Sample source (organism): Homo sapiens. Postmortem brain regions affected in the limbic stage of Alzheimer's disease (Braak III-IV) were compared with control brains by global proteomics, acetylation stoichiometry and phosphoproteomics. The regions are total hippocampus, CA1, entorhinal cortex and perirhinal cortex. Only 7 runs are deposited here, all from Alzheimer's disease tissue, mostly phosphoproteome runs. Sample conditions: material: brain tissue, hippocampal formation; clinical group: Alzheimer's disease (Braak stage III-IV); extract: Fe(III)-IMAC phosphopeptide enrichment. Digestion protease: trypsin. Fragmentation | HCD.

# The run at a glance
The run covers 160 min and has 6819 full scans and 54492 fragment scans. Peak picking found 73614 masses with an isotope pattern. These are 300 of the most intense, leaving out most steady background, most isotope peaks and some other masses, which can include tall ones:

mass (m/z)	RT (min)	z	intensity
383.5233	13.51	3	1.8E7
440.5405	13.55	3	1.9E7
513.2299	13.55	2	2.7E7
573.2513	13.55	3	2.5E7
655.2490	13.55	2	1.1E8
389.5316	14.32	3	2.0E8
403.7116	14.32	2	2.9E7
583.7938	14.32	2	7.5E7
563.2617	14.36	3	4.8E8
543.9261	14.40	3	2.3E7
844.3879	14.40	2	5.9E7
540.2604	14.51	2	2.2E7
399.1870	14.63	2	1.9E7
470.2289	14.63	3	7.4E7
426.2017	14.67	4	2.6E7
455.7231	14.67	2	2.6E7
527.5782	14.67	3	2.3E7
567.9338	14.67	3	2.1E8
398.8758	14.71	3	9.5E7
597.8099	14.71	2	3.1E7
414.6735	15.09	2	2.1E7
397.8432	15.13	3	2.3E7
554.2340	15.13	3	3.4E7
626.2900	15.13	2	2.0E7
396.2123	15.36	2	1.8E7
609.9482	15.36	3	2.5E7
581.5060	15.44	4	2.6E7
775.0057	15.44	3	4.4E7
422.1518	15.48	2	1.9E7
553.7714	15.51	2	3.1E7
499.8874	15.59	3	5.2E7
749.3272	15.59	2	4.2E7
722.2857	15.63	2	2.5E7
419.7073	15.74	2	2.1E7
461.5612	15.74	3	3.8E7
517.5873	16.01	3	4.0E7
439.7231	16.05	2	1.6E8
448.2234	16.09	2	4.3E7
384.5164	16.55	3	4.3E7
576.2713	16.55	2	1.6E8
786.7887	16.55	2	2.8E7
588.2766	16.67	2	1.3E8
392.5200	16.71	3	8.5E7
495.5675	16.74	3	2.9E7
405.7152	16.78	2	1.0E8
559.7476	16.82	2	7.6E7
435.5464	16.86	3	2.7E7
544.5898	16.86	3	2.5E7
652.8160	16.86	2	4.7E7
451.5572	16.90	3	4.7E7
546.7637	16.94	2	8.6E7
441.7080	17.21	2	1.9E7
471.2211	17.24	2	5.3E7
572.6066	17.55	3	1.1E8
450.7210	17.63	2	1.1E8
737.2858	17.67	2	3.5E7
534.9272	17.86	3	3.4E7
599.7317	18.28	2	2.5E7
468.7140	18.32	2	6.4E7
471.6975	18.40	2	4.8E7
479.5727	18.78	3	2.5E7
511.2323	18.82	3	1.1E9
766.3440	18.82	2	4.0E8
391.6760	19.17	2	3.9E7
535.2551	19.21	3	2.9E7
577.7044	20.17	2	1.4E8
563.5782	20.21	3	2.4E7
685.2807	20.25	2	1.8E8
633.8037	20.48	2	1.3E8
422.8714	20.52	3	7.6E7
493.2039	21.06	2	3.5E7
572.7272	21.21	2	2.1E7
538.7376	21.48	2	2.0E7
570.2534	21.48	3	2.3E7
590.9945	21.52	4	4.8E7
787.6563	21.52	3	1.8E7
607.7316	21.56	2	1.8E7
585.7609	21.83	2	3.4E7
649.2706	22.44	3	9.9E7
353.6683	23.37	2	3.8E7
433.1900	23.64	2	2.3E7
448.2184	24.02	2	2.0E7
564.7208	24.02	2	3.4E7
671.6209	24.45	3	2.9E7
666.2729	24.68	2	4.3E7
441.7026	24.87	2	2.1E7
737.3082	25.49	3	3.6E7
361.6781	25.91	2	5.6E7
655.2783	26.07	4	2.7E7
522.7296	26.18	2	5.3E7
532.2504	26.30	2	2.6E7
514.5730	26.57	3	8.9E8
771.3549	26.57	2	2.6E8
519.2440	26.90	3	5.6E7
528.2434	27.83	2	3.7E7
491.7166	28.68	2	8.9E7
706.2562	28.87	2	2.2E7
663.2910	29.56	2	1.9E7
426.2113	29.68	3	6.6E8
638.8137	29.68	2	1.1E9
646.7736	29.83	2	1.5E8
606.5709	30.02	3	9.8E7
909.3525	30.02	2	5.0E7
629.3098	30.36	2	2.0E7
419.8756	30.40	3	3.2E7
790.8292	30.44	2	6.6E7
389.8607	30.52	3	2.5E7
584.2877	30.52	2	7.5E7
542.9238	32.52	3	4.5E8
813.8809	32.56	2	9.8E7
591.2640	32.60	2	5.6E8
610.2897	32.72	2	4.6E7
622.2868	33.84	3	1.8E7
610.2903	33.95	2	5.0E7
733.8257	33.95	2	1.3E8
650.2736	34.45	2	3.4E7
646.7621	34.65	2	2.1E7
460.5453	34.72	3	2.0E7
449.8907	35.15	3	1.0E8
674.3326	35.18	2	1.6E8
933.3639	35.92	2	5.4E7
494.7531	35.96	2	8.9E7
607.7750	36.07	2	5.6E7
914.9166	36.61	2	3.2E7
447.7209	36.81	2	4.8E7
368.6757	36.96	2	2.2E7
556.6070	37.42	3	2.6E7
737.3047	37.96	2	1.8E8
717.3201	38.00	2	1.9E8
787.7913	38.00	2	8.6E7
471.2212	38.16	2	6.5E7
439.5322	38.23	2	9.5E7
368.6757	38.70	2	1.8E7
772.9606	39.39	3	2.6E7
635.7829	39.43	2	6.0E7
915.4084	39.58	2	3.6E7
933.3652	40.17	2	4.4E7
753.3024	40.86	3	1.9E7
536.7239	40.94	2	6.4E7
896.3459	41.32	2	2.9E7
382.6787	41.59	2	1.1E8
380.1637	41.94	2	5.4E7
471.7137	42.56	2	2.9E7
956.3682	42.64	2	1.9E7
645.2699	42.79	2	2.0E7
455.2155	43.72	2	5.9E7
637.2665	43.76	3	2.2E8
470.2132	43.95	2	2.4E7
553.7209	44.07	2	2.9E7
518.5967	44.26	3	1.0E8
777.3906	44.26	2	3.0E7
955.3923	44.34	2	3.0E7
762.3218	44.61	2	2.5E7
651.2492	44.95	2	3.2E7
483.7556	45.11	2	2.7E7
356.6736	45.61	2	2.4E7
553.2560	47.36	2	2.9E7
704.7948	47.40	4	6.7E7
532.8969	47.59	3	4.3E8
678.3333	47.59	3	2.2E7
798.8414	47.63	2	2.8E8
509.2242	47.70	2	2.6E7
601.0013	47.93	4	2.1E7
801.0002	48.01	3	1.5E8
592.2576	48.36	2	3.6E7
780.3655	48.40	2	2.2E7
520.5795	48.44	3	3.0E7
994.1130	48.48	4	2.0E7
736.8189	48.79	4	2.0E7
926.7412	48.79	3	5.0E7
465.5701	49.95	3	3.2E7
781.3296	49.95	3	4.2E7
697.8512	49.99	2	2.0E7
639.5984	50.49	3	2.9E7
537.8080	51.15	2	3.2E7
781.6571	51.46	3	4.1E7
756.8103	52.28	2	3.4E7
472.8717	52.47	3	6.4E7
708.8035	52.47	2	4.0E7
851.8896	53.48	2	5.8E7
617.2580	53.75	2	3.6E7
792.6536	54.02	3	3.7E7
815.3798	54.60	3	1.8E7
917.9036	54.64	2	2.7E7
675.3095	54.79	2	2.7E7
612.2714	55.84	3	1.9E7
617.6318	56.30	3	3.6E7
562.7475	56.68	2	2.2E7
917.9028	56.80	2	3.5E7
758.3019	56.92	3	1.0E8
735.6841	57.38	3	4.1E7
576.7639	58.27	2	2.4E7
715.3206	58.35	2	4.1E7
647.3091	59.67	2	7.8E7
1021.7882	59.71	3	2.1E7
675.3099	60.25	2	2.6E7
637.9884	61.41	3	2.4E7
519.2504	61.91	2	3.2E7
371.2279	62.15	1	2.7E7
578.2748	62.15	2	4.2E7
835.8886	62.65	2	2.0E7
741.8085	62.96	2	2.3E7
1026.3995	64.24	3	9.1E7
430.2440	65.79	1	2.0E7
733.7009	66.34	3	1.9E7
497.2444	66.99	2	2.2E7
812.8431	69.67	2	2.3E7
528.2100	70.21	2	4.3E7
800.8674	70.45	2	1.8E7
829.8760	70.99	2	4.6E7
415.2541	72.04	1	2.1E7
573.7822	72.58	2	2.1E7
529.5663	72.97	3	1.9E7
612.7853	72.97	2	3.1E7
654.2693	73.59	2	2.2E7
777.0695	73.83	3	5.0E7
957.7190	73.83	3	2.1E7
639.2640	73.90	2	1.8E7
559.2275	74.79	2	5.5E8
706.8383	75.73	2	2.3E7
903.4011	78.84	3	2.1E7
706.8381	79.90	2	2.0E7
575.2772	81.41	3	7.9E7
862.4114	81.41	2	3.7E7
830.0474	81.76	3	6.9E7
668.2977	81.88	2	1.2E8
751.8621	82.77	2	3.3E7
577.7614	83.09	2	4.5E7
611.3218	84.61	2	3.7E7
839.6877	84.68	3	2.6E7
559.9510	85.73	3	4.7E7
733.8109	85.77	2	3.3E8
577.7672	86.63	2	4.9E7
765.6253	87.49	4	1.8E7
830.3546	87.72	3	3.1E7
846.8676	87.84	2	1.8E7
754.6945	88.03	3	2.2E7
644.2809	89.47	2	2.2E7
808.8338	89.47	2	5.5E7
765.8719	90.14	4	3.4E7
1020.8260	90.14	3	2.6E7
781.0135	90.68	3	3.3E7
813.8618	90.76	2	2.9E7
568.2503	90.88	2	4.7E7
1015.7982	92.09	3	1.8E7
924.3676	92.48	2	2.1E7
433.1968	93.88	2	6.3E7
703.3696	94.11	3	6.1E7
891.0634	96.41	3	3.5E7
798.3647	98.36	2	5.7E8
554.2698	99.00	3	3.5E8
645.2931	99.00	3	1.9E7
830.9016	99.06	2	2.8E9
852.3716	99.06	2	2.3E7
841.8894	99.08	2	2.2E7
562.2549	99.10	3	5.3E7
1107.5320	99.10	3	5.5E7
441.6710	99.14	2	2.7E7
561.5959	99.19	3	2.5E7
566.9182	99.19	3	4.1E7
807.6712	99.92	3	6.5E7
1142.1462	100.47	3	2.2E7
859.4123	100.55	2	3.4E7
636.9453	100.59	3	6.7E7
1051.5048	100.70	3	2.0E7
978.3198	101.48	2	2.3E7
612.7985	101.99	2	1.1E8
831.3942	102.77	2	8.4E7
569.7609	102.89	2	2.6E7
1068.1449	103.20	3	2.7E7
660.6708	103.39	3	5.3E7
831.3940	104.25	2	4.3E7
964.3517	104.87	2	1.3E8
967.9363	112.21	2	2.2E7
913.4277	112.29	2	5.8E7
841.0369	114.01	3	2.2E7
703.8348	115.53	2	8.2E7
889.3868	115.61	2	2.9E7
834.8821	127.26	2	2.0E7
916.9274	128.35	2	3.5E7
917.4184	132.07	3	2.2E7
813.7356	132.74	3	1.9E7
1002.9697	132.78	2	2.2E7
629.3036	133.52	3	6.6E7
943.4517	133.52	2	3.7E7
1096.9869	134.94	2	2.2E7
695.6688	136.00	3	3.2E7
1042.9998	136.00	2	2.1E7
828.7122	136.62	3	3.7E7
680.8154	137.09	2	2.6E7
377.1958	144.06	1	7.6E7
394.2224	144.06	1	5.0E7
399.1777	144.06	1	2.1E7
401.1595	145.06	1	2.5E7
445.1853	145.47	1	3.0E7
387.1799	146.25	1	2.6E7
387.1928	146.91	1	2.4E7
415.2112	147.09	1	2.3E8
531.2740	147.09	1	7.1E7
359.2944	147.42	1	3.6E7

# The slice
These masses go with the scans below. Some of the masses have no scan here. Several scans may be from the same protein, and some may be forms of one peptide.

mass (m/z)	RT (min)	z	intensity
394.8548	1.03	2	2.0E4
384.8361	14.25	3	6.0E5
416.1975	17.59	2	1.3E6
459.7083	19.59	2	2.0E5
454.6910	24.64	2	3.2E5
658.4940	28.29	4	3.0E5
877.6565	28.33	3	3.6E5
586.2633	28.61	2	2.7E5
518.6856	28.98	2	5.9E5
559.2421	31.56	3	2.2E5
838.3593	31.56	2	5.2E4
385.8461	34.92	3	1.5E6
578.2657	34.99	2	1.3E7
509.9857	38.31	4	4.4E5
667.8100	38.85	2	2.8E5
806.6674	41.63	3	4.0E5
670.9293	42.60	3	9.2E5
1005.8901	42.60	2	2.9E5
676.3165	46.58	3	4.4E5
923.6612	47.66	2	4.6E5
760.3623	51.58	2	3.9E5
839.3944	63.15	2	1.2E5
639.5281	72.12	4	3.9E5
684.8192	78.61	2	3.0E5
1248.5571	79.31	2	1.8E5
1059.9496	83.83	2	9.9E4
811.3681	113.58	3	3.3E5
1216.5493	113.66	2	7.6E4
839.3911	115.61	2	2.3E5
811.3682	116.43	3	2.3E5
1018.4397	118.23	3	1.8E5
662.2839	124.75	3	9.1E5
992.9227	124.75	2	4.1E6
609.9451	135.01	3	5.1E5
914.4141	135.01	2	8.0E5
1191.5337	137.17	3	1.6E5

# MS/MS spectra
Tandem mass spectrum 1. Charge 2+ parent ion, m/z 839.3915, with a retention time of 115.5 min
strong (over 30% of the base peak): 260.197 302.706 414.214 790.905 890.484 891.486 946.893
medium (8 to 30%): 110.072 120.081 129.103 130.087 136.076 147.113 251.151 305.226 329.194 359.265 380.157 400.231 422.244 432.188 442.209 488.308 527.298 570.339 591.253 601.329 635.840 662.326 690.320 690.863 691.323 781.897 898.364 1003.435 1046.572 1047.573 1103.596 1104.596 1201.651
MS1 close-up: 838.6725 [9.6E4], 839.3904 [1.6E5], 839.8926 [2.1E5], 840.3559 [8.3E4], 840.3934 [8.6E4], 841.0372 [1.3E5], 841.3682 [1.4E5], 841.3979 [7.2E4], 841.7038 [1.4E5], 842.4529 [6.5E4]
Assigned peaks: 147.113 [y1 +K] | 260.197 [y2 +L] | 359.265 [y3 +V] | 488.308 [y4 +E] | 890.484 [y8] | 1046.572 [y10 +GV] | 1103.596 [y11 +G] | 129.103 [y1-18] | 130.087 [y1-17] | 380.157 [b4-98] | 591.253 [b7-98] | 690.320 [b8-98] | 1047.573 [y10 13C] | 1104.596 [y11 13C]
Candidate sequences:
- [Gln->pyro-Glu]-QAQS[Phospho]PGGVSSEVEVLK | 0.99
Source protein: Liprin-alpha-3 (PPFIA3, O75145)

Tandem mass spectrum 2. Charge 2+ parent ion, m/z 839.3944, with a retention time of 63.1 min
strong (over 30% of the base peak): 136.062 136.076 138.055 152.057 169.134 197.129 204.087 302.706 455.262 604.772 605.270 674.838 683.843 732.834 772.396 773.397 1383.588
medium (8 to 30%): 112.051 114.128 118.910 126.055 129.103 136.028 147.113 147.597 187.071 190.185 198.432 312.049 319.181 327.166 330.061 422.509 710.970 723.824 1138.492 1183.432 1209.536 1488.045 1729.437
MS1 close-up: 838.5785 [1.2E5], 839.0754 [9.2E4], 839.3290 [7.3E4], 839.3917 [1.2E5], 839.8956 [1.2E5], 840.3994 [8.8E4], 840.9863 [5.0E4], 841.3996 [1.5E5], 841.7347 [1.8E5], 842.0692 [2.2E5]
Assigned peaks: none
Candidate sequences: unknown

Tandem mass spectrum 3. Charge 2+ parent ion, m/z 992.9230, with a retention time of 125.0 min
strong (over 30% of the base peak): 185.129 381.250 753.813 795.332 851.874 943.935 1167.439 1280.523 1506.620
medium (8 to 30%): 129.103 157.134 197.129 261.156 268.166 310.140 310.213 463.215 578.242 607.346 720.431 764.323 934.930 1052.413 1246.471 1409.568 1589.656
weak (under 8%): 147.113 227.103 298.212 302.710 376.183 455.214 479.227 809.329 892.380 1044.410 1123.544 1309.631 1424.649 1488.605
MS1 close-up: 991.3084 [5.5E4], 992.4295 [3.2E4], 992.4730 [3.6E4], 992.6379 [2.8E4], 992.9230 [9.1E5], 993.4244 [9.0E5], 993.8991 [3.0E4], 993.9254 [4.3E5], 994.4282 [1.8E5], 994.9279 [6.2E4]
Assigned peaks: 147.113 [y1 +K] | 261.156 [y2 +N] | 376.183 [y3 +D] | 463.215 [y4 +S] | 578.242 [y5 +D] | 764.323 [y6 +W] | 892.380 [y7 +Q] | 1052.413 [y8 +C[Carbamidomethyl]] | 1167.439 [y9 +D] | 1280.523 [y10 +L] | 1409.568 [y11 +E] | 1506.620 [y12 +P] | 753.813 [y12(2+)] | 185.129 [b2 +AL] | 298.212 [b3 +L] | 479.227 [b4 +T[Phospho]] | 129.103 [y1-18] | 1488.605 [y12-18] | 1589.656 [y13-98] | 795.332 [y13-98(2+)] | 851.874 [y14-98(2+)] | 381.250 [b4-98] | 607.346 [b6-98] | 720.431 [b7-98] | 1123.544 [b10-98] | 1309.631 [b11-98] | 1424.649 [b12-98] | 157.134 [a2] | 943.935 [parent-98(2+)] | 227.103 [internal-PE] | 455.214 [internal-PELD]
Candidate sequences:
- ALLT[Phospho]PELDC[Carbamidomethyl]QWDSDNK | 0.99
Source protein: DmX-like protein 2 (DMXL2, Q8TDJ6)

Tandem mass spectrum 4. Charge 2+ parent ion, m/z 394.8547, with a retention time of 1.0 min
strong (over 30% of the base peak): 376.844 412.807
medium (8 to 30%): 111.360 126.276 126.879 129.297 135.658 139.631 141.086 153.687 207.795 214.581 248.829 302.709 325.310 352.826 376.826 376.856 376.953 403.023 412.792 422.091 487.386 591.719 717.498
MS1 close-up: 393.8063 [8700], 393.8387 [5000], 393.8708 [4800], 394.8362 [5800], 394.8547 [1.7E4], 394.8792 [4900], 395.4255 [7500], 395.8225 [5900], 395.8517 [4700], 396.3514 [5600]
Assigned peaks: none
Candidate sequences: unassigned

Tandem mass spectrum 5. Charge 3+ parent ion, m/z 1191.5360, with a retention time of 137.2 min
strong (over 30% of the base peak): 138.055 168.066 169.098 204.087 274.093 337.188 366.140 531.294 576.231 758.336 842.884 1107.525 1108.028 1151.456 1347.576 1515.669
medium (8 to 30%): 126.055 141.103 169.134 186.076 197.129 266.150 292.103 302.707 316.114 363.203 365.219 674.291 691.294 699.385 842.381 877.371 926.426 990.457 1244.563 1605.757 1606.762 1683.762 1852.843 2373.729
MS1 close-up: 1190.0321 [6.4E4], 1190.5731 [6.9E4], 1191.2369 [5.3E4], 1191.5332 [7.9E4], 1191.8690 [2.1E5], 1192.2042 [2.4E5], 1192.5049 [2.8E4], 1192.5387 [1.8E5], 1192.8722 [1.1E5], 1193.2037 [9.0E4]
Assigned peaks: 1151.456 [y10] | 576.231 [y10(2+)] | 1347.576 [y12 +PV] | 674.291 [y12(2+)] | 1515.669 [y14 +PA] | 758.336 [y14(2+)] | 1683.762 [y16 +PA] | 842.381 [y16(2+)] | 926.426 [y18(2+) +PA] | 1107.525 [y22(2+)] | 316.114 [b3 +AED] | 691.294 [b6 +LDF] | 877.371 [b7 +W] | 990.457 [b8 +L] | 266.150 [internal-PPA] | 337.188 [internal-PAPA] | 363.203 [internal-PPPA] | 365.219 [internal-PAPV] | 531.294 [internal-PPPAPA] | 842.884 [y16(2+) 13C] | 1108.028 [y22(2+) 13C]
Candidate sequences:
- AEDLDFWLSTT[Phospho]PPPAPAPAPAPVPSTDEC[Carbamidomethyl]EDAK | 0.60
- AEDLDFWLS[Phospho]TTPPPAPAPAPAPVPSTDEC[Carbamidomethyl]EDAK | 0.15
- AEDLDFWLST[Phospho]TPPPAPAPAPAPVPSTDEC[Carbamidomethyl]EDAK | 0.10
Source protein: Isoform 2 of AP-3 complex subunit delta-1 (AP3D1, O14617-2)

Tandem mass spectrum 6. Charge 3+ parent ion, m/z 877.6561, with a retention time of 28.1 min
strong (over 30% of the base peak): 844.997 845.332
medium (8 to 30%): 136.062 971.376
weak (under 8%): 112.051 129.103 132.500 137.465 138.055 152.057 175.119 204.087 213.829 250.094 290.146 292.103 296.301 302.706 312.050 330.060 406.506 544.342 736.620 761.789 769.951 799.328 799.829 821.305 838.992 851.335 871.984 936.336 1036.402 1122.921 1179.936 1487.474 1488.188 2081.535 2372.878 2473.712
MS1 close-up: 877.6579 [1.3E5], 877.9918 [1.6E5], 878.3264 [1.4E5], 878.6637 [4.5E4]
Assigned peaks: 175.119 [y1 +R] | 290.146 [y2 +D] | 821.305 [b7] | 936.336 [b8 +D] | 761.789 [b13(2+)] | 799.328 [y13-98(2+)] | 971.376 [y16-98(2+)] | 1179.936 [b20-98(2+)] | 844.997 [parent-98(3+)] | 871.984 [parent-17(3+)] | 799.829 [y13-98(2+) 13C] | 845.332 [parent-98(3+) 13C]
Candidate sequences:
- [Gln->pyro-Glu]-QVDHENDDADREDEEHS[Phospho]QEDR | 0.90
Source protein: DmX-like protein 2 (DMXL2, Q8TDJ6)

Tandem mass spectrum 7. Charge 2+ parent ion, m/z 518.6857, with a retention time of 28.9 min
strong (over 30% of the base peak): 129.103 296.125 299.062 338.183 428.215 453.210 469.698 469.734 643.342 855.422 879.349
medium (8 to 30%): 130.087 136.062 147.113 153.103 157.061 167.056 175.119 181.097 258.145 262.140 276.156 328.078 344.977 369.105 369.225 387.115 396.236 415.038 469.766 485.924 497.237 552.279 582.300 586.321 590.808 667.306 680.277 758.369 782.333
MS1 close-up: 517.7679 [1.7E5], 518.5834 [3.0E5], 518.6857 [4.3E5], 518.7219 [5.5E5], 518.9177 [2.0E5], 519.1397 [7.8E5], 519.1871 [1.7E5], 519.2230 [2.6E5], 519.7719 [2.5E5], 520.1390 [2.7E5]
Assigned peaks: 175.119 [y1 +R] | 338.183 [y2 +Y] | 453.210 [y3 +D] | 552.279 [y4 +V] | 667.306 [y5 +D] | 782.333 [y6 +D] | 157.061 [b2-98] | 387.115 [b4-98] | 469.698 [parent-98(2+)]
Candidate sequences:
- SS[Phospho]DDVDYR | 0.55
- S[Phospho]SDDVDYR | 0.45
Source protein: DmX-like protein 2 (DMXL2, Q8TDJ6)

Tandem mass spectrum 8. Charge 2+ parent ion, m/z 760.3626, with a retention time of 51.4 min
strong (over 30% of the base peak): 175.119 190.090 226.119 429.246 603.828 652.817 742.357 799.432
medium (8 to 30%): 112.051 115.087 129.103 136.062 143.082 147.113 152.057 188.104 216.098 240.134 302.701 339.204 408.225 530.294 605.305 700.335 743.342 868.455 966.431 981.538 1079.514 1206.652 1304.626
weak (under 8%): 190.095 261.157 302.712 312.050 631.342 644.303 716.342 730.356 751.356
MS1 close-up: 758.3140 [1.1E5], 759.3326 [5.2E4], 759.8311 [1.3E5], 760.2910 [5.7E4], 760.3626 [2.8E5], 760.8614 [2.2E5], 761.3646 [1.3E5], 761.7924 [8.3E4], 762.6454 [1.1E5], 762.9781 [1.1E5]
Assigned peaks: 147.113 [y1 +K] | 261.157 [y2 +N] | 429.246 [y4 +PA] | 530.294 [y5 +T] | 631.342 [y6 +T] | 799.432 [y8 +PA] | 966.431 [y9 +S[Phospho]] | 1079.514 [y10 +L] | 1304.626 [y12 +PQ] | 652.817 [y12(2+)] | 216.098 [b2 +NT] | 129.103 [y1-18] | 868.455 [y9-98] | 981.538 [y10-98] | 1206.652 [y12-98] | 603.828 [y12-98(2+)] | 644.303 [y12-17(2+)] | 188.104 [a2] | 751.356 [parent-18(2+)] | 226.119 [internal-PQ] | 339.204 [internal-PQL]
Candidate sequences:
- NTPQLS[Phospho]PATTPANK | 0.99
Source protein: GTPase-activating protein and VPS9 domain-containing protein 1 (GAPVD1, Q14C86)

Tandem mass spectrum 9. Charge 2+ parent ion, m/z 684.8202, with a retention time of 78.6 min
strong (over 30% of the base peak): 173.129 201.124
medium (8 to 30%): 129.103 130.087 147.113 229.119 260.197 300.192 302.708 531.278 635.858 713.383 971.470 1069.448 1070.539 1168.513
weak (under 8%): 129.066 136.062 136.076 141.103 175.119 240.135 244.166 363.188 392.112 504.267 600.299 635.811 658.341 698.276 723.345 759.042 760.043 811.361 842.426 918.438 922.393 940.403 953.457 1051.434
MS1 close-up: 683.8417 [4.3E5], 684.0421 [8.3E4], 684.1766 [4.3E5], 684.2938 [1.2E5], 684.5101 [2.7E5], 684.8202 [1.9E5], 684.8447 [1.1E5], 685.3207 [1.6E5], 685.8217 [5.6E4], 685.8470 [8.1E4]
Assigned peaks: 147.113 [y1 +K] | 363.188 [y3 +SE] | 531.278 [y5 +PA] | 698.276 [y6 +S[Phospho]] | 811.361 [y7 +L] | 940.403 [y8 +E] | 1069.448 [y9 +E] | 1168.513 [y10 +V] | 201.124 [b2 +SL] | 300.192 [b3 +V] | 129.103 [y1-18] | 130.087 [y1-17] | 600.299 [y6-98] | 713.383 [y7-98] | 842.426 [y8-98] | 922.393 [y8-18] | 971.470 [y9-98] | 1051.434 [y9-18] | 1070.539 [y10-98] | 173.129 [a2] | 229.119 [internal-VE]
Candidate sequences:
- SLVEELS[Phospho]PASEK | 0.99
Source protein: Bcl-2-like protein 13 (BCL2L13, Q9BXK5)

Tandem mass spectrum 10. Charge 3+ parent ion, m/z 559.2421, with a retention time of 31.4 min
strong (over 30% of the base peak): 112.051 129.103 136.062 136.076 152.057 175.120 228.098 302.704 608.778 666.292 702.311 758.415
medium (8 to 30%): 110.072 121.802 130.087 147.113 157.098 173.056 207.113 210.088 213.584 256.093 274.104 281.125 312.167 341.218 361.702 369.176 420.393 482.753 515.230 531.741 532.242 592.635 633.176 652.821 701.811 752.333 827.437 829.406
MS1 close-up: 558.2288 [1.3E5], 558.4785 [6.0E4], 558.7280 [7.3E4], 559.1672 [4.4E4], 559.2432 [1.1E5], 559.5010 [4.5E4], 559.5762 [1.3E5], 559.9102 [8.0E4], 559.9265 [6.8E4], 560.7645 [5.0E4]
Assigned peaks: 175.120 [y1 +R] | 758.415 [y7] | 531.741 [y9(2+) +HS[Phospho]] | 608.778 [y11(2+) +GP] | 666.292 [y12(2+) +D] | 701.811 [y13(2+) +A] | 752.333 [y14(2+) +T] | 173.056 [b2 +N[Deamidated]G] | 274.104 [b3 +T] | 827.437 [y8-98] | 482.753 [y9-98(2+)] | 652.821 [y13-98(2+)] | 256.093 [b3-18] | 702.311 [b15-98(2+)] | 110.072 [imm H] | 532.242 [y9(2+) 13C]
Candidate sequences:
- N[Deamidated]GTADGPHS[Phospho]PTSQVAR | 0.90
Source protein: Voltage-dependent L-type calcium channel subunit beta-4 (CACNB4, O00305)

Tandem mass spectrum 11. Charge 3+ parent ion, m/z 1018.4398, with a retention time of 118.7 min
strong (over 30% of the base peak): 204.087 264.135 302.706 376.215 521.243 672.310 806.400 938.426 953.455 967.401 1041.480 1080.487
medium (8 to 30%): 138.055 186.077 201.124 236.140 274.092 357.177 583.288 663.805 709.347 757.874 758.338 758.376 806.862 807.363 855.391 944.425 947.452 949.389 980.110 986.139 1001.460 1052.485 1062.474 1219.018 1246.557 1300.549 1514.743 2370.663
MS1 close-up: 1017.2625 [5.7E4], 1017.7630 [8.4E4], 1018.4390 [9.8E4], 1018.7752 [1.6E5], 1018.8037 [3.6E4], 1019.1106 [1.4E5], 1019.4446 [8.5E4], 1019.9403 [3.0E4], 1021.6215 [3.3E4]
Assigned peaks: 944.425 [y8] | 1041.480 [y9 +P] | 521.243 [y9(2+)] | 758.338 [y13(2+)] | 806.862 [y14(2+) +P] | 855.391 [y15(2+) +P] | 967.401 [b8] | 1080.487 [b9 +L] | 709.347 [y13-98(2+)] | 1514.743 [y14-98] | 757.874 [y14-98(2+)] | 806.400 [y15-98(2+)] | 938.426 [y17-98(2+)] | 1052.485 [y19-98(2+)] | 949.389 [b8-18] | 1062.474 [b9-18] | 1246.557 [b11-98] | 672.310 [b12-98(2+)] | 201.124 [a2] | 758.376 [y14-98(2+) 13C] | 807.363 [y14(2+) 13C]
Candidate sequences:
- EVHDELEDLPS[Phospho]PPPPLS[Phospho]PPPTTS[Phospho]PHK | 0.70
- EVHDELEDLPS[Phospho]PPPPLS[Phospho]PPPTT[Phospho]SPHK | 0.10
- EVHDELEDLPS[Phospho]PPPPLS[Phospho]PPPT[Phospho]TSPHK | 0.10
Source protein: Gephyrin (GPHN, Q9NQX3)

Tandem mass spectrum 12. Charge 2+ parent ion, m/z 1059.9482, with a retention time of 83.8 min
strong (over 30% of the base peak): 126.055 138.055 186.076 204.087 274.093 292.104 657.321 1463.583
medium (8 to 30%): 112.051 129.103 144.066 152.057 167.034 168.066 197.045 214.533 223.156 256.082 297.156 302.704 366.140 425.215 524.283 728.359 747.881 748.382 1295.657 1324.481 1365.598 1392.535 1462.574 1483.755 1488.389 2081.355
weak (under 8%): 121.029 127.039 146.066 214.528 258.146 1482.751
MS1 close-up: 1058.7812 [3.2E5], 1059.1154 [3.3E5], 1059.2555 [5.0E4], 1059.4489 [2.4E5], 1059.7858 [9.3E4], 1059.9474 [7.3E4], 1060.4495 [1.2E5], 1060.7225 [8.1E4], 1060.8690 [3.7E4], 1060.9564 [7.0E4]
Assigned peaks: 657.321 [y6] | 728.359 [y7 +A] | 425.215 [b4] | 1462.574 [b13]
Candidate sequences:
- HSSLPTES[Phospho]DEDIAPAQQVD | 0.40
- HSSLPT[Phospho]ESDEDIAPAQQVD | 0.20
- anything else | 0.40
Source protein: Isoform 2 of AP-3 complex subunit delta-1 (AP3D1, O14617-2) (or a close relative), if the peptide is right

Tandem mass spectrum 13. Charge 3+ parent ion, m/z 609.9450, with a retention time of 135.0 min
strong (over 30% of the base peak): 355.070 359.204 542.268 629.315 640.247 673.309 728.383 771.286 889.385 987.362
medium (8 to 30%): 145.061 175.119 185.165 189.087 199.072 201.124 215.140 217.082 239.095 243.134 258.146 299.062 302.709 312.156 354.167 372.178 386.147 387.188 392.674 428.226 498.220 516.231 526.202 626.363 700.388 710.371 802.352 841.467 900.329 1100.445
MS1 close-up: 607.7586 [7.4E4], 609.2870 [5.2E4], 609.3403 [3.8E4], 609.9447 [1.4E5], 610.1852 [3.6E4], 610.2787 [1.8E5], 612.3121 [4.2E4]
Assigned peaks: 175.119 [y1 +R] | 359.204 [y3 +PS] | 526.202 [y4 +S[Phospho]] | 640.247 [y5 +N] | 771.286 [y6 +M] | 386.147 [y6(2+)] | 900.329 [y7 +E] | 987.362 [y8 +S] | 1100.445 [y9 +L] | 145.061 [b2 +SG] | 258.146 [b3 +L] | 387.188 [b4 +E] | 516.231 [b5 +E] | 629.315 [b6 +L] | 728.383 [b7 +V] | 841.467 [b8 +L] | 428.226 [y4-98] | 542.268 [y5-98] | 673.309 [y6-98] | 802.352 [y7-98] | 889.385 [y8-98] | 498.220 [b5-18] | 710.371 [b7-18] | 700.388 [a7] | 189.087 [internal-SE-28] | 199.072 [internal-SE-18] | 201.124 [internal-LS] | 215.140 [internal-LE-28] | 217.082 [internal-SE] | 243.134 [internal-LE] | 354.167 [internal-LEE-18] | 372.178 [internal-LEE]
Candidate sequences:
- SGLEELVLSEMNS[Phospho]PSR | 0.98
Source protein: GRIP1-associated protein 1 (GRIPAP1, Q4V328)

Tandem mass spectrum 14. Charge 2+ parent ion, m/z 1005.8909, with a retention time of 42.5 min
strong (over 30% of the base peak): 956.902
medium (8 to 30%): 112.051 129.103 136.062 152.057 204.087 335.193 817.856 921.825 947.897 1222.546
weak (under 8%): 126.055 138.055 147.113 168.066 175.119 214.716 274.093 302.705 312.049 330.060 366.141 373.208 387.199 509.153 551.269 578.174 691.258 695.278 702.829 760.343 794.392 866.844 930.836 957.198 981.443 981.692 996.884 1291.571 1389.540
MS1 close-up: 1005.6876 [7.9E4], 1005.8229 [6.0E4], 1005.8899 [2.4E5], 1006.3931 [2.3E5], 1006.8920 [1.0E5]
Assigned peaks: 147.113 [y1 +K] | 335.193 [y3 +ST] | 551.269 [y5 +TD] | 794.392 [y7 +KD] | 1222.546 [y11] | 1389.540 [y12 +S[Phospho]] | 695.278 [y12(2+)] | 866.844 [y15(2+) +DDI] | 509.153 [b4] | 129.103 [y1-18] | 1291.571 [y12-98] | 702.829 [y13-98(2+)] | 760.343 [y14-98(2+)] | 817.856 [y15-98(2+)] | 691.258 [b6-98] | 956.902 [parent-98(2+)] | 996.884 [parent-18(2+)]
Candidate sequences:
- YDDDIS[Phospho]PSEDKDTDSTK | 0.99
Source protein: Kinesin light chain 1 (KLC1, Q07866)

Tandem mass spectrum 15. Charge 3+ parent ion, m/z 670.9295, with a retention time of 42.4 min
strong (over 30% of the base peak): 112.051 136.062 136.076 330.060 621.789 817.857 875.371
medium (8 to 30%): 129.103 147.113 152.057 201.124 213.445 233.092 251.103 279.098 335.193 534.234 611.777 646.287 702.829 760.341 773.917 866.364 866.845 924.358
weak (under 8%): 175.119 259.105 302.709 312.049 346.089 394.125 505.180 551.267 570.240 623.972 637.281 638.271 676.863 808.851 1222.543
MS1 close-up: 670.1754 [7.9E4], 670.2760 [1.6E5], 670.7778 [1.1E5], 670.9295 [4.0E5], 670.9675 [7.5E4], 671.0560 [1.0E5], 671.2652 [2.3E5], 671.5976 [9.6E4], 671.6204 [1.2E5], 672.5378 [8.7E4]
The same neutral mass as scan 14, in a different charge state and at about the same time. Shared peaks include scan 14's y1, y3, y5, y11 and y15(2+).
Assigned peaks: 147.113 [y1 +K] | 335.193 [y3 +ST] | 551.267 [y5 +TD] | 1222.543 [y11] | 611.777 [y11(2+)] | 866.845 [y15(2+)] | 924.358 [y16(2+) +D] | 279.098 [b2 +YD] | 394.125 [b3 +D] | 129.103 [y1-18] | 646.287 [y12-98(2+)] | 702.829 [y13-98(2+)] | 760.341 [y14-98(2+)] | 817.857 [y15-98(2+)] | 875.371 [y16-98(2+)] | 251.103 [a2] | 638.271 [parent-98(3+)] | 346.089 [internal-DDD] | 136.076 [imm Y]
Candidate sequences:
- YDDDIS[Phospho]PSEDKDTDSTK | 0.99
Source protein: Kinesin light chain 1 (KLC1, Q07866)

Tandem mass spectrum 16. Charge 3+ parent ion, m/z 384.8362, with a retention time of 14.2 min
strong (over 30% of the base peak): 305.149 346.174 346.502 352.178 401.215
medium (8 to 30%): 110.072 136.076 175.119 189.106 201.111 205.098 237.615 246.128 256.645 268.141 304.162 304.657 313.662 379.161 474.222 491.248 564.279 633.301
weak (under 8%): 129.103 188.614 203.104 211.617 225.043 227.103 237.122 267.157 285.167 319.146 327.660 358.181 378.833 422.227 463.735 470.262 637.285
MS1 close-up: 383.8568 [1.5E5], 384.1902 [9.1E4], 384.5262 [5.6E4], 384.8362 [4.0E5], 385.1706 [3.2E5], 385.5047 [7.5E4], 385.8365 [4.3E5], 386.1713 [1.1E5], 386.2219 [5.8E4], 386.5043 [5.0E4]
Assigned peaks: 175.119 [y1 +R] | 304.162 [y2 +E] | 401.215 [y3 +P] | 201.111 [y3(2+)] | 564.279 [y4 +Y] | 285.167 [b2 +QR] | 422.227 [b3 +H] | 211.617 [b3(2+)] | 633.301 [y5-98] | 463.735 [y7-98(2+)] | 267.157 [b2-18] | 268.141 [b2-17] | 203.104 [b3-17(2+)] | 491.248 [b4-98] | 246.128 [b4-98(2+)] | 327.660 [b5-98(2+)] | 352.178 [parent-98(3+)] | 378.833 [parent-18(3+)] | 379.161 [parent-17(3+)] | 227.103 [internal-PE] | 110.072 [imm H] | 136.076 [imm Y]
Candidate sequences:
- QRHS[Phospho]YPER | 0.99
Source protein: GTPase-activating protein and VPS9 domain-containing protein 1 (GAPVD1, Q14C86)

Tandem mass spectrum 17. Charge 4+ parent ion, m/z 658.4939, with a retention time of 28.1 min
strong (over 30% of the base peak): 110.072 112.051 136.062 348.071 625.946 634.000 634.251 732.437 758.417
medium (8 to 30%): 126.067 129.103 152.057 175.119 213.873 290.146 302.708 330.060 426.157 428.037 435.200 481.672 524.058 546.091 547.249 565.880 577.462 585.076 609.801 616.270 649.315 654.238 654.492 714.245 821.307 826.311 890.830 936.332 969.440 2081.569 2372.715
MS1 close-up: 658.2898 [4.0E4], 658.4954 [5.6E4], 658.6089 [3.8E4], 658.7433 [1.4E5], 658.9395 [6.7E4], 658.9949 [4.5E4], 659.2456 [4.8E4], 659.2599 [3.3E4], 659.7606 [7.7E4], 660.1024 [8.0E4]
The same neutral mass as scan 6, at another charge and at about the same time. The peaks in common include that scan's b7, b8, y1 and y2.
Assigned peaks: 175.119 [y1 +R] | 290.146 [y2 +D] | 547.249 [y4 +QE] | 714.245 [y5 +S[Phospho]] | 426.157 [y6(2+) +H] | 565.880 [y13(3+)] | 821.307 [b7] | 936.332 [b8 +D] | 826.311 [b14(2+)] | 890.830 [b15(2+) +E] | 616.270 [y5-98] | 481.672 [y7-18(2+)] | 634.000 [parent-98(4+)] | 654.238 [parent-17(4+)] | 110.072 [imm H] | 634.251 [parent-98(4+) 13C] | 654.492 [parent-17(4+) 13C]
Candidate sequences:
- [Gln->pyro-Glu]-QVDHENDDADREDEEHS[Phospho]QEDR | 0.90
Source protein: DmX-like protein 2 (DMXL2, Q8TDJ6)

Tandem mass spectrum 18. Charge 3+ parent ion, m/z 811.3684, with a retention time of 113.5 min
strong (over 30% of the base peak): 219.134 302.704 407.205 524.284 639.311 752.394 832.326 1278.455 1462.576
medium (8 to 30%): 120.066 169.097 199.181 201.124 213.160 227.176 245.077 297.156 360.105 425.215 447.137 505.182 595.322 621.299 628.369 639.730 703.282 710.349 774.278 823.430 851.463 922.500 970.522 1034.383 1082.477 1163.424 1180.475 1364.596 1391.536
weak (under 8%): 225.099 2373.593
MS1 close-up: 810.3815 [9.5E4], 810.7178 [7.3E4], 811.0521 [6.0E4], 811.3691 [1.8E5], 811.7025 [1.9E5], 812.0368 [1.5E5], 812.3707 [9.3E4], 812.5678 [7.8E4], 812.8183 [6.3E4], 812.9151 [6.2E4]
Assigned peaks: 120.066 [y1 +T] | 219.134 [y2 +V] | 970.522 [y9] | 225.099 [b2 +HS] | 505.182 [b4 +S[Phospho]L] | 703.282 [b6 +PT] | 832.326 [b7 +E] | 1034.383 [b9 +SD] | 1163.424 [b10 +E] | 1278.455 [b11 +D] | 639.730 [b11(2+)] | 1391.536 [b12 +I] | 1462.576 [b13 +A] | 201.124 [y2-18] | 407.205 [b4-98] | 1180.475 [b11-98] | 1364.596 [b13-98] | 169.097 [internal-AP] | 213.160 [internal-IV] | 245.077 [internal-DE] | 297.156 [internal-PAQ] | 360.105 [internal-DED] | 425.215 [internal-PAQQ] | 447.137 [internal-SDED] | 524.284 [internal-PAQQV] | 639.311 [internal-PAQQVD]
Candidate sequences:
- HSS[Phospho]LPTESDEDIAPAQQVDIVT | 0.85
- HSSLPT[Phospho]ESDEDIAPAQQVDIVT | 0.05
- HS[Phospho]SLPTESDEDIAPAQQVDIVT | 0.05
Source protein: Isoform 2 of AP-3 complex subunit delta-1 (AP3D1, O14617-2) (or a close relative)

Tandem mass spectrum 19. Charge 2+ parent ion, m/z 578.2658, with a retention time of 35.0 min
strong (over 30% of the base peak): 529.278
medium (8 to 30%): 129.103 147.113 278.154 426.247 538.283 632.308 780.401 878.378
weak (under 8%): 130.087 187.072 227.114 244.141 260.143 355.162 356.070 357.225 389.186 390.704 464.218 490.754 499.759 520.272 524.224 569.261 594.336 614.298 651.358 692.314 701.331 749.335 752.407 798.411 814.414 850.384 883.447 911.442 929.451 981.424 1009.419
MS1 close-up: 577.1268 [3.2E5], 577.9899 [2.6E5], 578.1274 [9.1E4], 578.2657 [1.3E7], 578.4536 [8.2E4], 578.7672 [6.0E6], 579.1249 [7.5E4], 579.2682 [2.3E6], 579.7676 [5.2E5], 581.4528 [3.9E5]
Assigned peaks: 147.113 [y1 +K] | 278.154 [y2 +M] | 464.218 [y4 +GE] | 632.308 [y6 +PA] | 244.141 [b2 +SR] | 357.225 [b3 +L] | 524.224 [b4 +S[Phospho]] | 692.314 [b6 +PA] | 749.335 [b7 +G] | 878.378 [b8 +E] | 1009.419 [b9 +M] | 129.103 [y1-18] | 130.087 [y1-17] | 260.143 [y2-18] | 389.186 [y3-18] | 614.298 [y6-18] | 701.331 [y7-98] | 814.414 [y8-98] | 227.114 [b2-17] | 426.247 [b4-98] | 594.336 [b6-98] | 651.358 [b7-98] | 780.401 [b8-98] | 390.704 [b8-98(2+)] | 911.442 [b9-98] | 850.384 [a8] | 981.424 [a9] | 529.278 [parent-98(2+)] | 569.261 [parent-18(2+)] | 187.072 [internal-GE] | 355.162 [internal-PAGE]
Candidate sequences:
- SRLS[Phospho]PAGEMK | 0.99
Source protein: Bcl-2-like protein 13 (BCL2L13, Q9BXK5)

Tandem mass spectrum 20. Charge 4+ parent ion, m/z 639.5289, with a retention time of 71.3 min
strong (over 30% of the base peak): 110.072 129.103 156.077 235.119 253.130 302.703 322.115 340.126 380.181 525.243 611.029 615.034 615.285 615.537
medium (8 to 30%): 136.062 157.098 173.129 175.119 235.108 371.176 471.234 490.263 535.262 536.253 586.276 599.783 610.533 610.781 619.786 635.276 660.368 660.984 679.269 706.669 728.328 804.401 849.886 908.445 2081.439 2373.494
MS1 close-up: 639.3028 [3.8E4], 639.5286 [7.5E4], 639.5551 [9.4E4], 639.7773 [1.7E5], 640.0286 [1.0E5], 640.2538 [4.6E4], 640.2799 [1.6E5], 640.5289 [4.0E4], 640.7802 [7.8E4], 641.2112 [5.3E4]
Assigned peaks: 156.077 [y1 +H] | 253.130 [y2 +P] | 525.243 [y5 +GSQ] | 380.181 [y7(2+) +PH] | 679.269 [y13(2+)] | 340.126 [b3 +DSH] | 804.401 [b7] | 471.234 [b8(2+) +H] | 535.262 [b9(2+) +Q] | 599.783 [b10(2+) +E] | 235.119 [y2-18] | 371.176 [y7-18(2+)] | 536.253 [y11-98(2+)] | 322.115 [b3-18] | 619.786 [b11-17(2+)] | 728.328 [b13-98(2+)] | 849.886 [b16-98(2+)] | 615.034 [parent-98(4+)] | 635.276 [parent-17(4+)] | 129.103 [internal-VG-28] | 157.098 [internal-VG] | 110.072 [imm H] | 615.285 [parent-98(4+) 13C] | 615.537 [parent-98(4+) 13C2]
Candidate sequences:
- DSHHTLLHQEGMS[Phospho]VGSPHGSQPH | 0.65
- DSHHTLLHQEGMSVGS[Phospho]PHGSQPH | 0.30
Source protein: DmX-like protein 2 (DMXL2, Q8TDJ6)

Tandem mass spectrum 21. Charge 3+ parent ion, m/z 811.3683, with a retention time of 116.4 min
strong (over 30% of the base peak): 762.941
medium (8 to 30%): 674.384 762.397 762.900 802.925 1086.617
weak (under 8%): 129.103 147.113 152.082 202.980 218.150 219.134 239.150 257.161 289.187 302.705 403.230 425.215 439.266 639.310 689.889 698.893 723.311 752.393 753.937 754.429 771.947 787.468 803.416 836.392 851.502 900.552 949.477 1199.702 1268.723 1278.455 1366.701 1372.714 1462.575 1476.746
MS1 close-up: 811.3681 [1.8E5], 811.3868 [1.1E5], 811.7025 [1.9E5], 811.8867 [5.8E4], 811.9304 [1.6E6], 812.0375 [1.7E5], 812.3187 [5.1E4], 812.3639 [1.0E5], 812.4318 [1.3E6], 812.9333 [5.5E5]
Assigned peaks: 219.134 [y2 +VT] | 425.215 [b4] | 1278.455 [b11] | 1462.575 [b13 +IA]
Candidate sequences:
- HSSLPTES[Phospho]DEDIAPAQQVDIVT | 0.40
- HSSLPT[Phospho]ESDEDIAPAQQVDIVT | 0.20
- anything else | 0.40
Source protein: Isoform 2 of AP-3 complex subunit delta-1 (AP3D1, O14617-2) (or a close relative), if the peptide is right

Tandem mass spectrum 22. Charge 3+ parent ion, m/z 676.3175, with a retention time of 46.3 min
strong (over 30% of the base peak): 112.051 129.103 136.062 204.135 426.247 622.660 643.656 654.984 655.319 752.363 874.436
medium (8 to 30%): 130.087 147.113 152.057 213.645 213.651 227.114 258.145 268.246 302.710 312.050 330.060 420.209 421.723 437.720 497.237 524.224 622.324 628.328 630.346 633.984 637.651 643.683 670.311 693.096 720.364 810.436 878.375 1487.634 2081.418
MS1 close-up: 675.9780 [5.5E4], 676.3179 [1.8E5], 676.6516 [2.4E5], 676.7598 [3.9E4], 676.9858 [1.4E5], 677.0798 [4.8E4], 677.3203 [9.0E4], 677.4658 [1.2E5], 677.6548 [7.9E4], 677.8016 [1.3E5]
Compared with scan 19, the neutral mass is about 871.41 Da heavier. Recurring here: that scan's b4, b8 and y1.
Assigned peaks: 147.113 [y1 +K] | 204.135 [y2 +G] | 420.209 [y4 +SE] | 630.346 [y6 +PL] | 874.436 [y8 +PM[Oxidation]] | 437.720 [y8(2+)] | 752.363 [y14(2+)] | 524.224 [b4] | 878.375 [b8] | 129.103 [y1-18] | 130.087 [y1-17] | 258.145 [y5-18(2+)] | 810.436 [y8-64] | 720.364 [y14-64(2+)] | 227.114 [b2-17] | 426.247 [b4-98] | 643.656 [parent-98(3+)] | 654.984 [parent-64(3+)] | 670.311 [parent-18(3+)] | 655.319 [parent-64(3+) 13C]
Candidate sequences:
- SRLS[Phospho]PAGEM[Oxidation]KPM[Oxidation]PLSEGK | 0.85
- S[Phospho]RLSPAGEM[Oxidation]KPM[Oxidation]PLSEGK | 0.05
Source protein: Bcl-2-like protein 13 (BCL2L13, Q9BXK5)

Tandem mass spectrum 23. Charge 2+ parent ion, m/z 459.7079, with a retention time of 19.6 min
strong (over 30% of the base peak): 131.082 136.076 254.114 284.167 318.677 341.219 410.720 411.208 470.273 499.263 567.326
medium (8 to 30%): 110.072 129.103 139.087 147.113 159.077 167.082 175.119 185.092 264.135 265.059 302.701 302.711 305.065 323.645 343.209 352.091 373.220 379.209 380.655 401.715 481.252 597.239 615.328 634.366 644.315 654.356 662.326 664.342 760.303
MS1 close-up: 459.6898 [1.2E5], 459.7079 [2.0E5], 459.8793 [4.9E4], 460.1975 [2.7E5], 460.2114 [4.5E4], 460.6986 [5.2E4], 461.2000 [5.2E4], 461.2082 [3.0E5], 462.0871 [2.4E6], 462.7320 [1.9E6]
Assigned peaks: 175.119 [y1 +R] | 373.220 [y3 +PT] | 470.273 [y4 +P] | 567.326 [y5 +P] | 284.167 [y5(2+)] | 654.356 [y6 +S] | 265.059 [b2 +S[Phospho]P] | 352.091 [b3 +S] | 318.677 [y6-18(2+)] | 167.082 [b2-98] | 254.114 [b3-98] | 410.720 [parent-98(2+)] | 185.092 [internal-PS]
Candidate sequences:
- S[Phospho]PSPPPTR | 0.95
- SPS[Phospho]PPPTR | 0.05
Source protein: Serine/arginine repetitive matrix protein 1 (SRRM1, Q8IYB3)

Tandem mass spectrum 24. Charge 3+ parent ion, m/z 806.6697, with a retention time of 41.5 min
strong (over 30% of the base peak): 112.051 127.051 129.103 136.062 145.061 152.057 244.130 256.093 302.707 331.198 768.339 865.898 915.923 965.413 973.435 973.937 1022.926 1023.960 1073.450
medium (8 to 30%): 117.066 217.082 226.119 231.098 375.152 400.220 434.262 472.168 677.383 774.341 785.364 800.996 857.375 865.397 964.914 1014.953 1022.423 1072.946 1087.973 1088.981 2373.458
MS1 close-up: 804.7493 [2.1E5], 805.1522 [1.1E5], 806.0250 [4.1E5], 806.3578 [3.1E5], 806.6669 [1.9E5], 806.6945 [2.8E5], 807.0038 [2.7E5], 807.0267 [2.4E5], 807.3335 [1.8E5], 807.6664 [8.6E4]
Assigned peaks: 434.262 [y4] | 677.383 [y6 +KD] | 964.914 [y17(2+)] | 1022.423 [y18(2+) +D] | 1072.946 [y19(2+) +T] | 145.061 [b2 +GS] | 375.152 [b4 +ET] | 129.103 [y1-18] | 865.397 [y16-98(2+)] | 915.923 [y17-98(2+)] | 973.435 [y18-98(2+)] | 1023.960 [y19-98(2+)] | 127.051 [b2-18] | 256.093 [b3-18] | 472.168 [b5-18] | 117.066 [a2] | 800.996 [parent-17(3+)] | 217.082 [internal-SE] | 231.098 [internal-ET] | 244.130 [internal-DK] | 865.898 [y16-98(2+) 13C] | 965.413 [y17(2+) 13C] | 973.937 [y18-98(2+) 13C] | 1022.926 [y18(2+) 13C]
Candidate sequences:
- GSETDTDSEIHESAS[Phospho]DKDSLSK | 0.40
- GSETDTDSEIHES[Phospho]ASDKDSLSK | 0.40
- GSETDTDS[Phospho]EIHESASDKDSLSK | 0.05
Source protein: Protein PRRC2C (PRRC2C, Q9Y520)

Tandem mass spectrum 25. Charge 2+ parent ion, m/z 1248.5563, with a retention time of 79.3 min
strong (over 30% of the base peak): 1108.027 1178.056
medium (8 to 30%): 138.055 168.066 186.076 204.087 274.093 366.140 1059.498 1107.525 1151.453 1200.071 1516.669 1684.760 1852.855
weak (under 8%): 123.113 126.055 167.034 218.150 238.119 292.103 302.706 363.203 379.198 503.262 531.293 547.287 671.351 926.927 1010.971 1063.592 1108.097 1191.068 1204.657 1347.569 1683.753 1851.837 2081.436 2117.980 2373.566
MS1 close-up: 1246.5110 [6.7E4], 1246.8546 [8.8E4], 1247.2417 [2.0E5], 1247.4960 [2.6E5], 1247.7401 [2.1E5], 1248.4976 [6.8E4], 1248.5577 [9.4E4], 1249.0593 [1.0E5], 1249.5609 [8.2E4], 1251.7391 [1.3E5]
Assigned peaks: 218.150 [y2 +AK] | 1151.453 [y10] | 1347.569 [y12 +PV] | 1683.753 [y16] | 1851.837 [y18 +PA] | 1107.525 [y22(2+)] | 379.198 [b4-98] | 547.287 [b6-98] | 1684.760 [y16 13C] | 1852.855 [y18 13C]
Candidate sequences:
- T[Phospho]TPPPAPAPAPAPVPSTDEC[Carbamidomethyl]EDAK | 0.45
- TT[Phospho]PPPAPAPAPAPVPSTDEC[Carbamidomethyl]EDAK | 0.45
Source protein: Isoform 2 of AP-3 complex subunit delta-1 (AP3D1, O14617-2)

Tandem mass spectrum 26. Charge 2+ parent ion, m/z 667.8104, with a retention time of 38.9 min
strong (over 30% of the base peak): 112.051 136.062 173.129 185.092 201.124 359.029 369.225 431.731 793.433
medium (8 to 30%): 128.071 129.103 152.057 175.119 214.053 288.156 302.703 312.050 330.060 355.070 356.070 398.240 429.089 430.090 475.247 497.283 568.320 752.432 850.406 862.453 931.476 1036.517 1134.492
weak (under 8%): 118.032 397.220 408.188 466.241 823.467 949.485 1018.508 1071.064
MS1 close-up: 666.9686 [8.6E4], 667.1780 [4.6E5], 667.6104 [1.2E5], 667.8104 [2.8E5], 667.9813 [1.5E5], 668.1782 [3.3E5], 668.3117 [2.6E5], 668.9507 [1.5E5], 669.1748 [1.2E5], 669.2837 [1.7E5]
Assigned peaks: 175.119 [y1 +R] | 369.225 [y3 +PP] | 497.283 [y4 +Q] | 568.320 [y5 +A] | 793.433 [y7 +PQ] | 397.220 [y7(2+)] | 1134.492 [y10 +SSS[Phospho]] | 201.124 [b2 +SL] | 288.156 [b3 +S] | 862.453 [y8-98] | 431.731 [y8-98(2+)] | 949.485 [y9-98] | 475.247 [y9-98(2+)] | 1036.517 [y10-98] | 173.129 [a2]
Candidate sequences:
- SLSSS[Phospho]PQAQPPR | 0.99
Source protein: GRIP1-associated protein 1 (GRIPAP1, Q4V328)

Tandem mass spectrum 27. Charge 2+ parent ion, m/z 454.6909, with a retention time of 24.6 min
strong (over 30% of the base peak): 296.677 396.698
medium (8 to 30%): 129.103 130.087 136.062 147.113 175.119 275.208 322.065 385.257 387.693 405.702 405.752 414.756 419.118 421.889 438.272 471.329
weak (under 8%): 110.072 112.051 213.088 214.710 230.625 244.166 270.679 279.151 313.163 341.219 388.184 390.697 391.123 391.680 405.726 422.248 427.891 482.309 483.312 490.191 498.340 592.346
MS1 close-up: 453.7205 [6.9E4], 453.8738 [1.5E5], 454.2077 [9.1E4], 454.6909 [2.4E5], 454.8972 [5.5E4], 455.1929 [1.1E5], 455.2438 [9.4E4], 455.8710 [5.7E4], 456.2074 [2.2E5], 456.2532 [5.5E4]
Assigned peaks: none
Candidate sequences: no peptide assigned

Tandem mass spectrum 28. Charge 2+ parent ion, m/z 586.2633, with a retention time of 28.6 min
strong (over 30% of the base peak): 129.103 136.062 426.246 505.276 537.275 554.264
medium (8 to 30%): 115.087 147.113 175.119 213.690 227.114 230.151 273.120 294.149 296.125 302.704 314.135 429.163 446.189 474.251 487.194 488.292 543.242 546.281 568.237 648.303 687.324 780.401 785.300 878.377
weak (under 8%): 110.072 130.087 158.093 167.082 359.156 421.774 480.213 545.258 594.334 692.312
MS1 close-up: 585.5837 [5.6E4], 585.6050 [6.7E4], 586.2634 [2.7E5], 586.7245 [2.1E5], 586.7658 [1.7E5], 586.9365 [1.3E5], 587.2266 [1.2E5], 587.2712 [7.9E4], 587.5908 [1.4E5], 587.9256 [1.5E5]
Compared with scan 19, this peptide measures about 15.99 Da heavier. Shared peaks include that scan's b6, b8 and y1. Moved by the same mass: that scan's y2 to 294.149, y4 to 480.213, y6 to 648.303.
Assigned peaks: 147.113 [y1 +K] | 294.149 [y2 +M[Oxidation]] | 480.213 [y4 +GE] | 648.303 [y6 +PA] | 692.312 [b6] | 878.377 [b8 +GE] | 129.103 [y1-18] | 130.087 [y1-17] | 230.151 [y2-64] | 227.114 [b2-17] | 426.246 [b4-98] | 594.334 [b6-98] | 780.401 [b8-98] | 537.275 [parent-98(2+)] | 554.264 [parent-64(2+)]
Candidate sequences:
- SRLS[Phospho]PAGEM[Oxidation]K | 0.80
- anything else | 0.20
Source protein: Bcl-2-like protein 13 (BCL2L13, Q9BXK5), if the peptide is right

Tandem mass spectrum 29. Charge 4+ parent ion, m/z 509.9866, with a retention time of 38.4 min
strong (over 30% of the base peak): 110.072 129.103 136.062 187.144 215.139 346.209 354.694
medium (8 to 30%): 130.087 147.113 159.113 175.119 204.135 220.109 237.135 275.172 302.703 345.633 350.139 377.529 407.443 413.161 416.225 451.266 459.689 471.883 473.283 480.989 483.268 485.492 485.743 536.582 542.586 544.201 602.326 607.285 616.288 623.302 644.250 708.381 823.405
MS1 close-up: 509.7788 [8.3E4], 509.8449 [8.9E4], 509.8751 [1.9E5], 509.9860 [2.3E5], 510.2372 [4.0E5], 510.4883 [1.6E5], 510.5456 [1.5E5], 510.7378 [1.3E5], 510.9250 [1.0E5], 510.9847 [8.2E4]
Assigned peaks: 147.113 [y1 +K] | 204.135 [y2 +G] | 275.172 [y3 +A] | 346.209 [y4 +A] | 483.268 [y5 +H] | 708.381 [y7 +PQ] | 354.694 [y7(2+)] | 823.405 [y8 +D] | 377.529 [y11(3+) +GHI] | 623.302 [y12(2+) +D] | 215.139 [b2 +TL] | 451.266 [b4 +VH] | 129.103 [y1-18] | 130.087 [y1-17] | 616.288 [b12-98(2+)] | 187.144 [a2] | 485.492 [parent-98(4+)] | 237.135 [internal-VH] | 110.072 [imm H] | 485.743 [parent-98(4+) 13C]
Candidate sequences:
- TLVHS[Phospho]SSDGHIDPQHAAGK | 0.40
- TLVHSS[Phospho]SDGHIDPQHAAGK | 0.30
- TLVHSSS[Phospho]DGHIDPQHAAGK | 0.25
Source protein: TGF-beta-activated kinase 1 and MAP3K7-binding protein 3 (TAB3, Q8N5C8)

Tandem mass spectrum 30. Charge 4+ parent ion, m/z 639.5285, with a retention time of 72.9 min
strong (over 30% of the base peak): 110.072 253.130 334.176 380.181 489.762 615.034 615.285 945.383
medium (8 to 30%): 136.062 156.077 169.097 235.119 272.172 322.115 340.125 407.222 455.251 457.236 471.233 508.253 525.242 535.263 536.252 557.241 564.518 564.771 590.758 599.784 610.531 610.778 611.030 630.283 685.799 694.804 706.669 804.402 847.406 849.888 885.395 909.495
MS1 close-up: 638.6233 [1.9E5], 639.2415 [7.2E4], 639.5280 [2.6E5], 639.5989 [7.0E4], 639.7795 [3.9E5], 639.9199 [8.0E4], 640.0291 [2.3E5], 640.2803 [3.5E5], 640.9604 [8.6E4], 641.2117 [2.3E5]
Assigned peaks: 156.077 [y1 +H] | 253.130 [y2 +P] | 525.242 [y5 +GSQ] | 380.181 [y7(2+) +PH] | 340.125 [b3 +DSH] | 804.402 [b7] | 471.233 [b8(2+) +H] | 535.263 [b9(2+) +Q] | 599.784 [b10(2+) +E] | 235.119 [y2-18] | 885.395 [y9-98] | 536.252 [y11-98(2+)] | 630.283 [y13-98(2+)] | 694.804 [y14-98(2+)] | 322.115 [b3-18] | 849.888 [b16-98(2+)] | 615.034 [parent-98(4+)] | 508.253 [internal-LHQE] | 110.072 [imm H] | 615.285 [parent-98(4+) 13C]
Candidate sequences:
- DSHHTLLHQEGMSVGS[Phospho]PHGSQPH | 0.85
- DSHHTLLHQEGMS[Phospho]VGSPHGSQPH | 0.15
Source protein: DmX-like protein 2 (DMXL2, Q8TDJ6)

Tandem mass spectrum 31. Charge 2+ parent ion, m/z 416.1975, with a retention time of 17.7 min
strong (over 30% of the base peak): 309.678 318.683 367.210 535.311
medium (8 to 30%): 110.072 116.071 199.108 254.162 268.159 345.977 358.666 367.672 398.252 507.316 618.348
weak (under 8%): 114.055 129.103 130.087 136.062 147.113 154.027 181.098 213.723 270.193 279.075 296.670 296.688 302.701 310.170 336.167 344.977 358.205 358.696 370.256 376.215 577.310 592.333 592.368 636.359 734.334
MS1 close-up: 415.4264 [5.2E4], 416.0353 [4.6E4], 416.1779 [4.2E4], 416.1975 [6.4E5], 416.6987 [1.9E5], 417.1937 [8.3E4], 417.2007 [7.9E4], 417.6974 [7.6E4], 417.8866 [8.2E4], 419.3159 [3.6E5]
Assigned peaks: 116.071 [y1 +P] | 270.193 [b2 +RL] | 398.252 [b4 +GA] | 535.311 [b5 +H] | 268.159 [b5(2+)] | 358.666 [b6(2+) +T[Phospho]] | 199.108 [y2-98] | 279.075 [y2-18] | 336.167 [y3-98] | 577.310 [y6-98] | 618.348 [b6-98] | 309.678 [b6-98(2+)] | 370.256 [a4] | 507.316 [a5] | 367.210 [parent-98(2+)] | 110.072 [imm H]
Candidate sequences:
- RLGAHT[Phospho]P | 0.99
Source protein: Amyloid beta precursor protein binding family B member 1 (APBB1, O00213)

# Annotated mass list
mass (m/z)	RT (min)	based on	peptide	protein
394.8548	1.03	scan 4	unknown	-
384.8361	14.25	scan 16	QRHS[Phospho]YPER	GAPVD1
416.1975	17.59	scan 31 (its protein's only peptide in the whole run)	RLGAHT[Phospho]P	APBB1 (rests on one peptide)
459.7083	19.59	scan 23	S[Phospho]PSPPPTR (site uncertain)	SRRM1
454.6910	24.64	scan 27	unknown	-
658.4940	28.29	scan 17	[Gln->pyro-Glu]-QVDHENDDADREDEEHS[Phospho]QEDR	DMXL2
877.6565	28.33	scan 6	[Gln->pyro-Glu]-QVDHENDDADREDEEHS[Phospho]QEDR	DMXL2
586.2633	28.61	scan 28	SRLS[Phospho]PAGEM[Oxidation]K (uncertain)	BCL2L13, if the peptide is right
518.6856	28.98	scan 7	SS[Phospho]DDVDYR (site uncertain)	DMXL2
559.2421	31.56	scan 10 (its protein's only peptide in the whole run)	N[Deamidated]GTADGPHS[Phospho]PTSQVAR	CACNB4 (rests on one peptide)
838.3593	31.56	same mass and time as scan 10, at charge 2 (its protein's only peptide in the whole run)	N[Deamidated]GTADGPHS[Phospho]PTSQVAR	CACNB4 (rests on one peptide)
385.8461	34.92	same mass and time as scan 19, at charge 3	SRLS[Phospho]PAGEMK	BCL2L13
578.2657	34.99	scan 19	SRLS[Phospho]PAGEMK	BCL2L13
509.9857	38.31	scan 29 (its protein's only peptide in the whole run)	TLVHS[Phospho]SSDGHIDPQHAAGK (site uncertain)	TAB3 (rests on one peptide)
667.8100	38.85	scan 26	SLSSS[Phospho]PQAQPPR	GRIPAP1
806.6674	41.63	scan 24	GSETDTDSEIHESAS[Phospho]DKDSLSK (site uncertain)	PRRC2C
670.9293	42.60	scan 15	YDDDIS[Phospho]PSEDKDTDSTK	KLC1
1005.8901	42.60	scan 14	YDDDIS[Phospho]PSEDKDTDSTK	KLC1
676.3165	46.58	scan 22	SRLS[Phospho]PAGEM[Oxidation]KPM[Oxidation]PLSEGK (site uncertain)	BCL2L13
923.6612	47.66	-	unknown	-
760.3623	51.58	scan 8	NTPQLS[Phospho]PATTPANK	GAPVD1
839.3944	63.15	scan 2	unknown	-
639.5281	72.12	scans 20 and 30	DSHHTLLHQEGMSVGS[Phospho]PHGSQPH (site uncertain)	DMXL2
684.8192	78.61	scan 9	SLVEELS[Phospho]PASEK	BCL2L13
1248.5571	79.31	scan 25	T[Phospho]TPPPAPAPAPAPVPSTDEC[Carbamidomethyl]EDAK (site uncertain)	AP3D1
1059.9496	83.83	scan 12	HSSLPTES[Phospho]DEDIAPAQQVD (only a guess)	AP3D1 (or a close relative), if the peptide is right
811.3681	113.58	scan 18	HSS[Phospho]LPTESDEDIAPAQQVDIVT (site uncertain)	AP3D1 (or a close relative)
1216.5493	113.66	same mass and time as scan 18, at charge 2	HSS[Phospho]LPTESDEDIAPAQQVDIVT (site uncertain)	AP3D1 (or a close relative)
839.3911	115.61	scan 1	[Gln->pyro-Glu]-QAQS[Phospho]PGGVSSEVEVLK	PPFIA3
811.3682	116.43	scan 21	HSSLPTES[Phospho]DEDIAPAQQVDIVT (only a guess)	AP3D1 (or a close relative), if the peptide is right
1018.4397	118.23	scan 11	EVHDELEDLPS[Phospho]PPPPLS[Phospho]PPPTTS[Phospho]PHK (site uncertain)	GPHN
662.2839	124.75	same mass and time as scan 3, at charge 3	ALLT[Phospho]PELDC[Carbamidomethyl]QWDSDNK	DMXL2
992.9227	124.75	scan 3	ALLT[Phospho]PELDC[Carbamidomethyl]QWDSDNK	DMXL2
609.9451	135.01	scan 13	SGLEELVLSEMNS[Phospho]PSR	GRIPAP1
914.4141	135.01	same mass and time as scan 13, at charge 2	SGLEELVLSEMNS[Phospho]PSR	GRIPAP1
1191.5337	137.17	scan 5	AEDLDFWLSTT[Phospho]PPPAPAPAPAPVPSTDEC[Carbamidomethyl]EDAK (site uncertain)	AP3D1

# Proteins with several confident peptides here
- Scans 3, 6, 7, 17, 20 and 30: 4 peptides of DmX-like protein 2 (DMXL2, Q8TDJ6). These scans cover residues 418-438, 573-595, 673-688 and 2711-2718 of its 3036 residues.
- Scans 5, 18 and 25: 3 peptides of Isoform 2 of AP-3 complex subunit delta-1 (AP3D1, O14617-2). These scans cover residues 666-687 and 777-809 of its 1112 residues. 1 of the peptides could also come from a close relative. Scans 12 and 21 may belong here too.
- Scans 8 and 16: 2 peptides of GTPase-activating protein and VPS9 domain-containing protein 1 (GAPVD1, Q14C86). These scans cover residues 461-474 and 889-896 of its 1478 residues.
- Scans 9, 19 and 22: 3 peptides of Bcl-2-like protein 13 (BCL2L13, Q9BXK5). These scans cover residues 420-431 and 441-458 of its 485 residues. Scan 28 may belong here too.
- Scans 13 and 26: 2 peptides of GRIP1-associated protein 1 (GRIPAP1, Q4V328). These scans cover residues 643-658 and 688-699 of its 841 residues.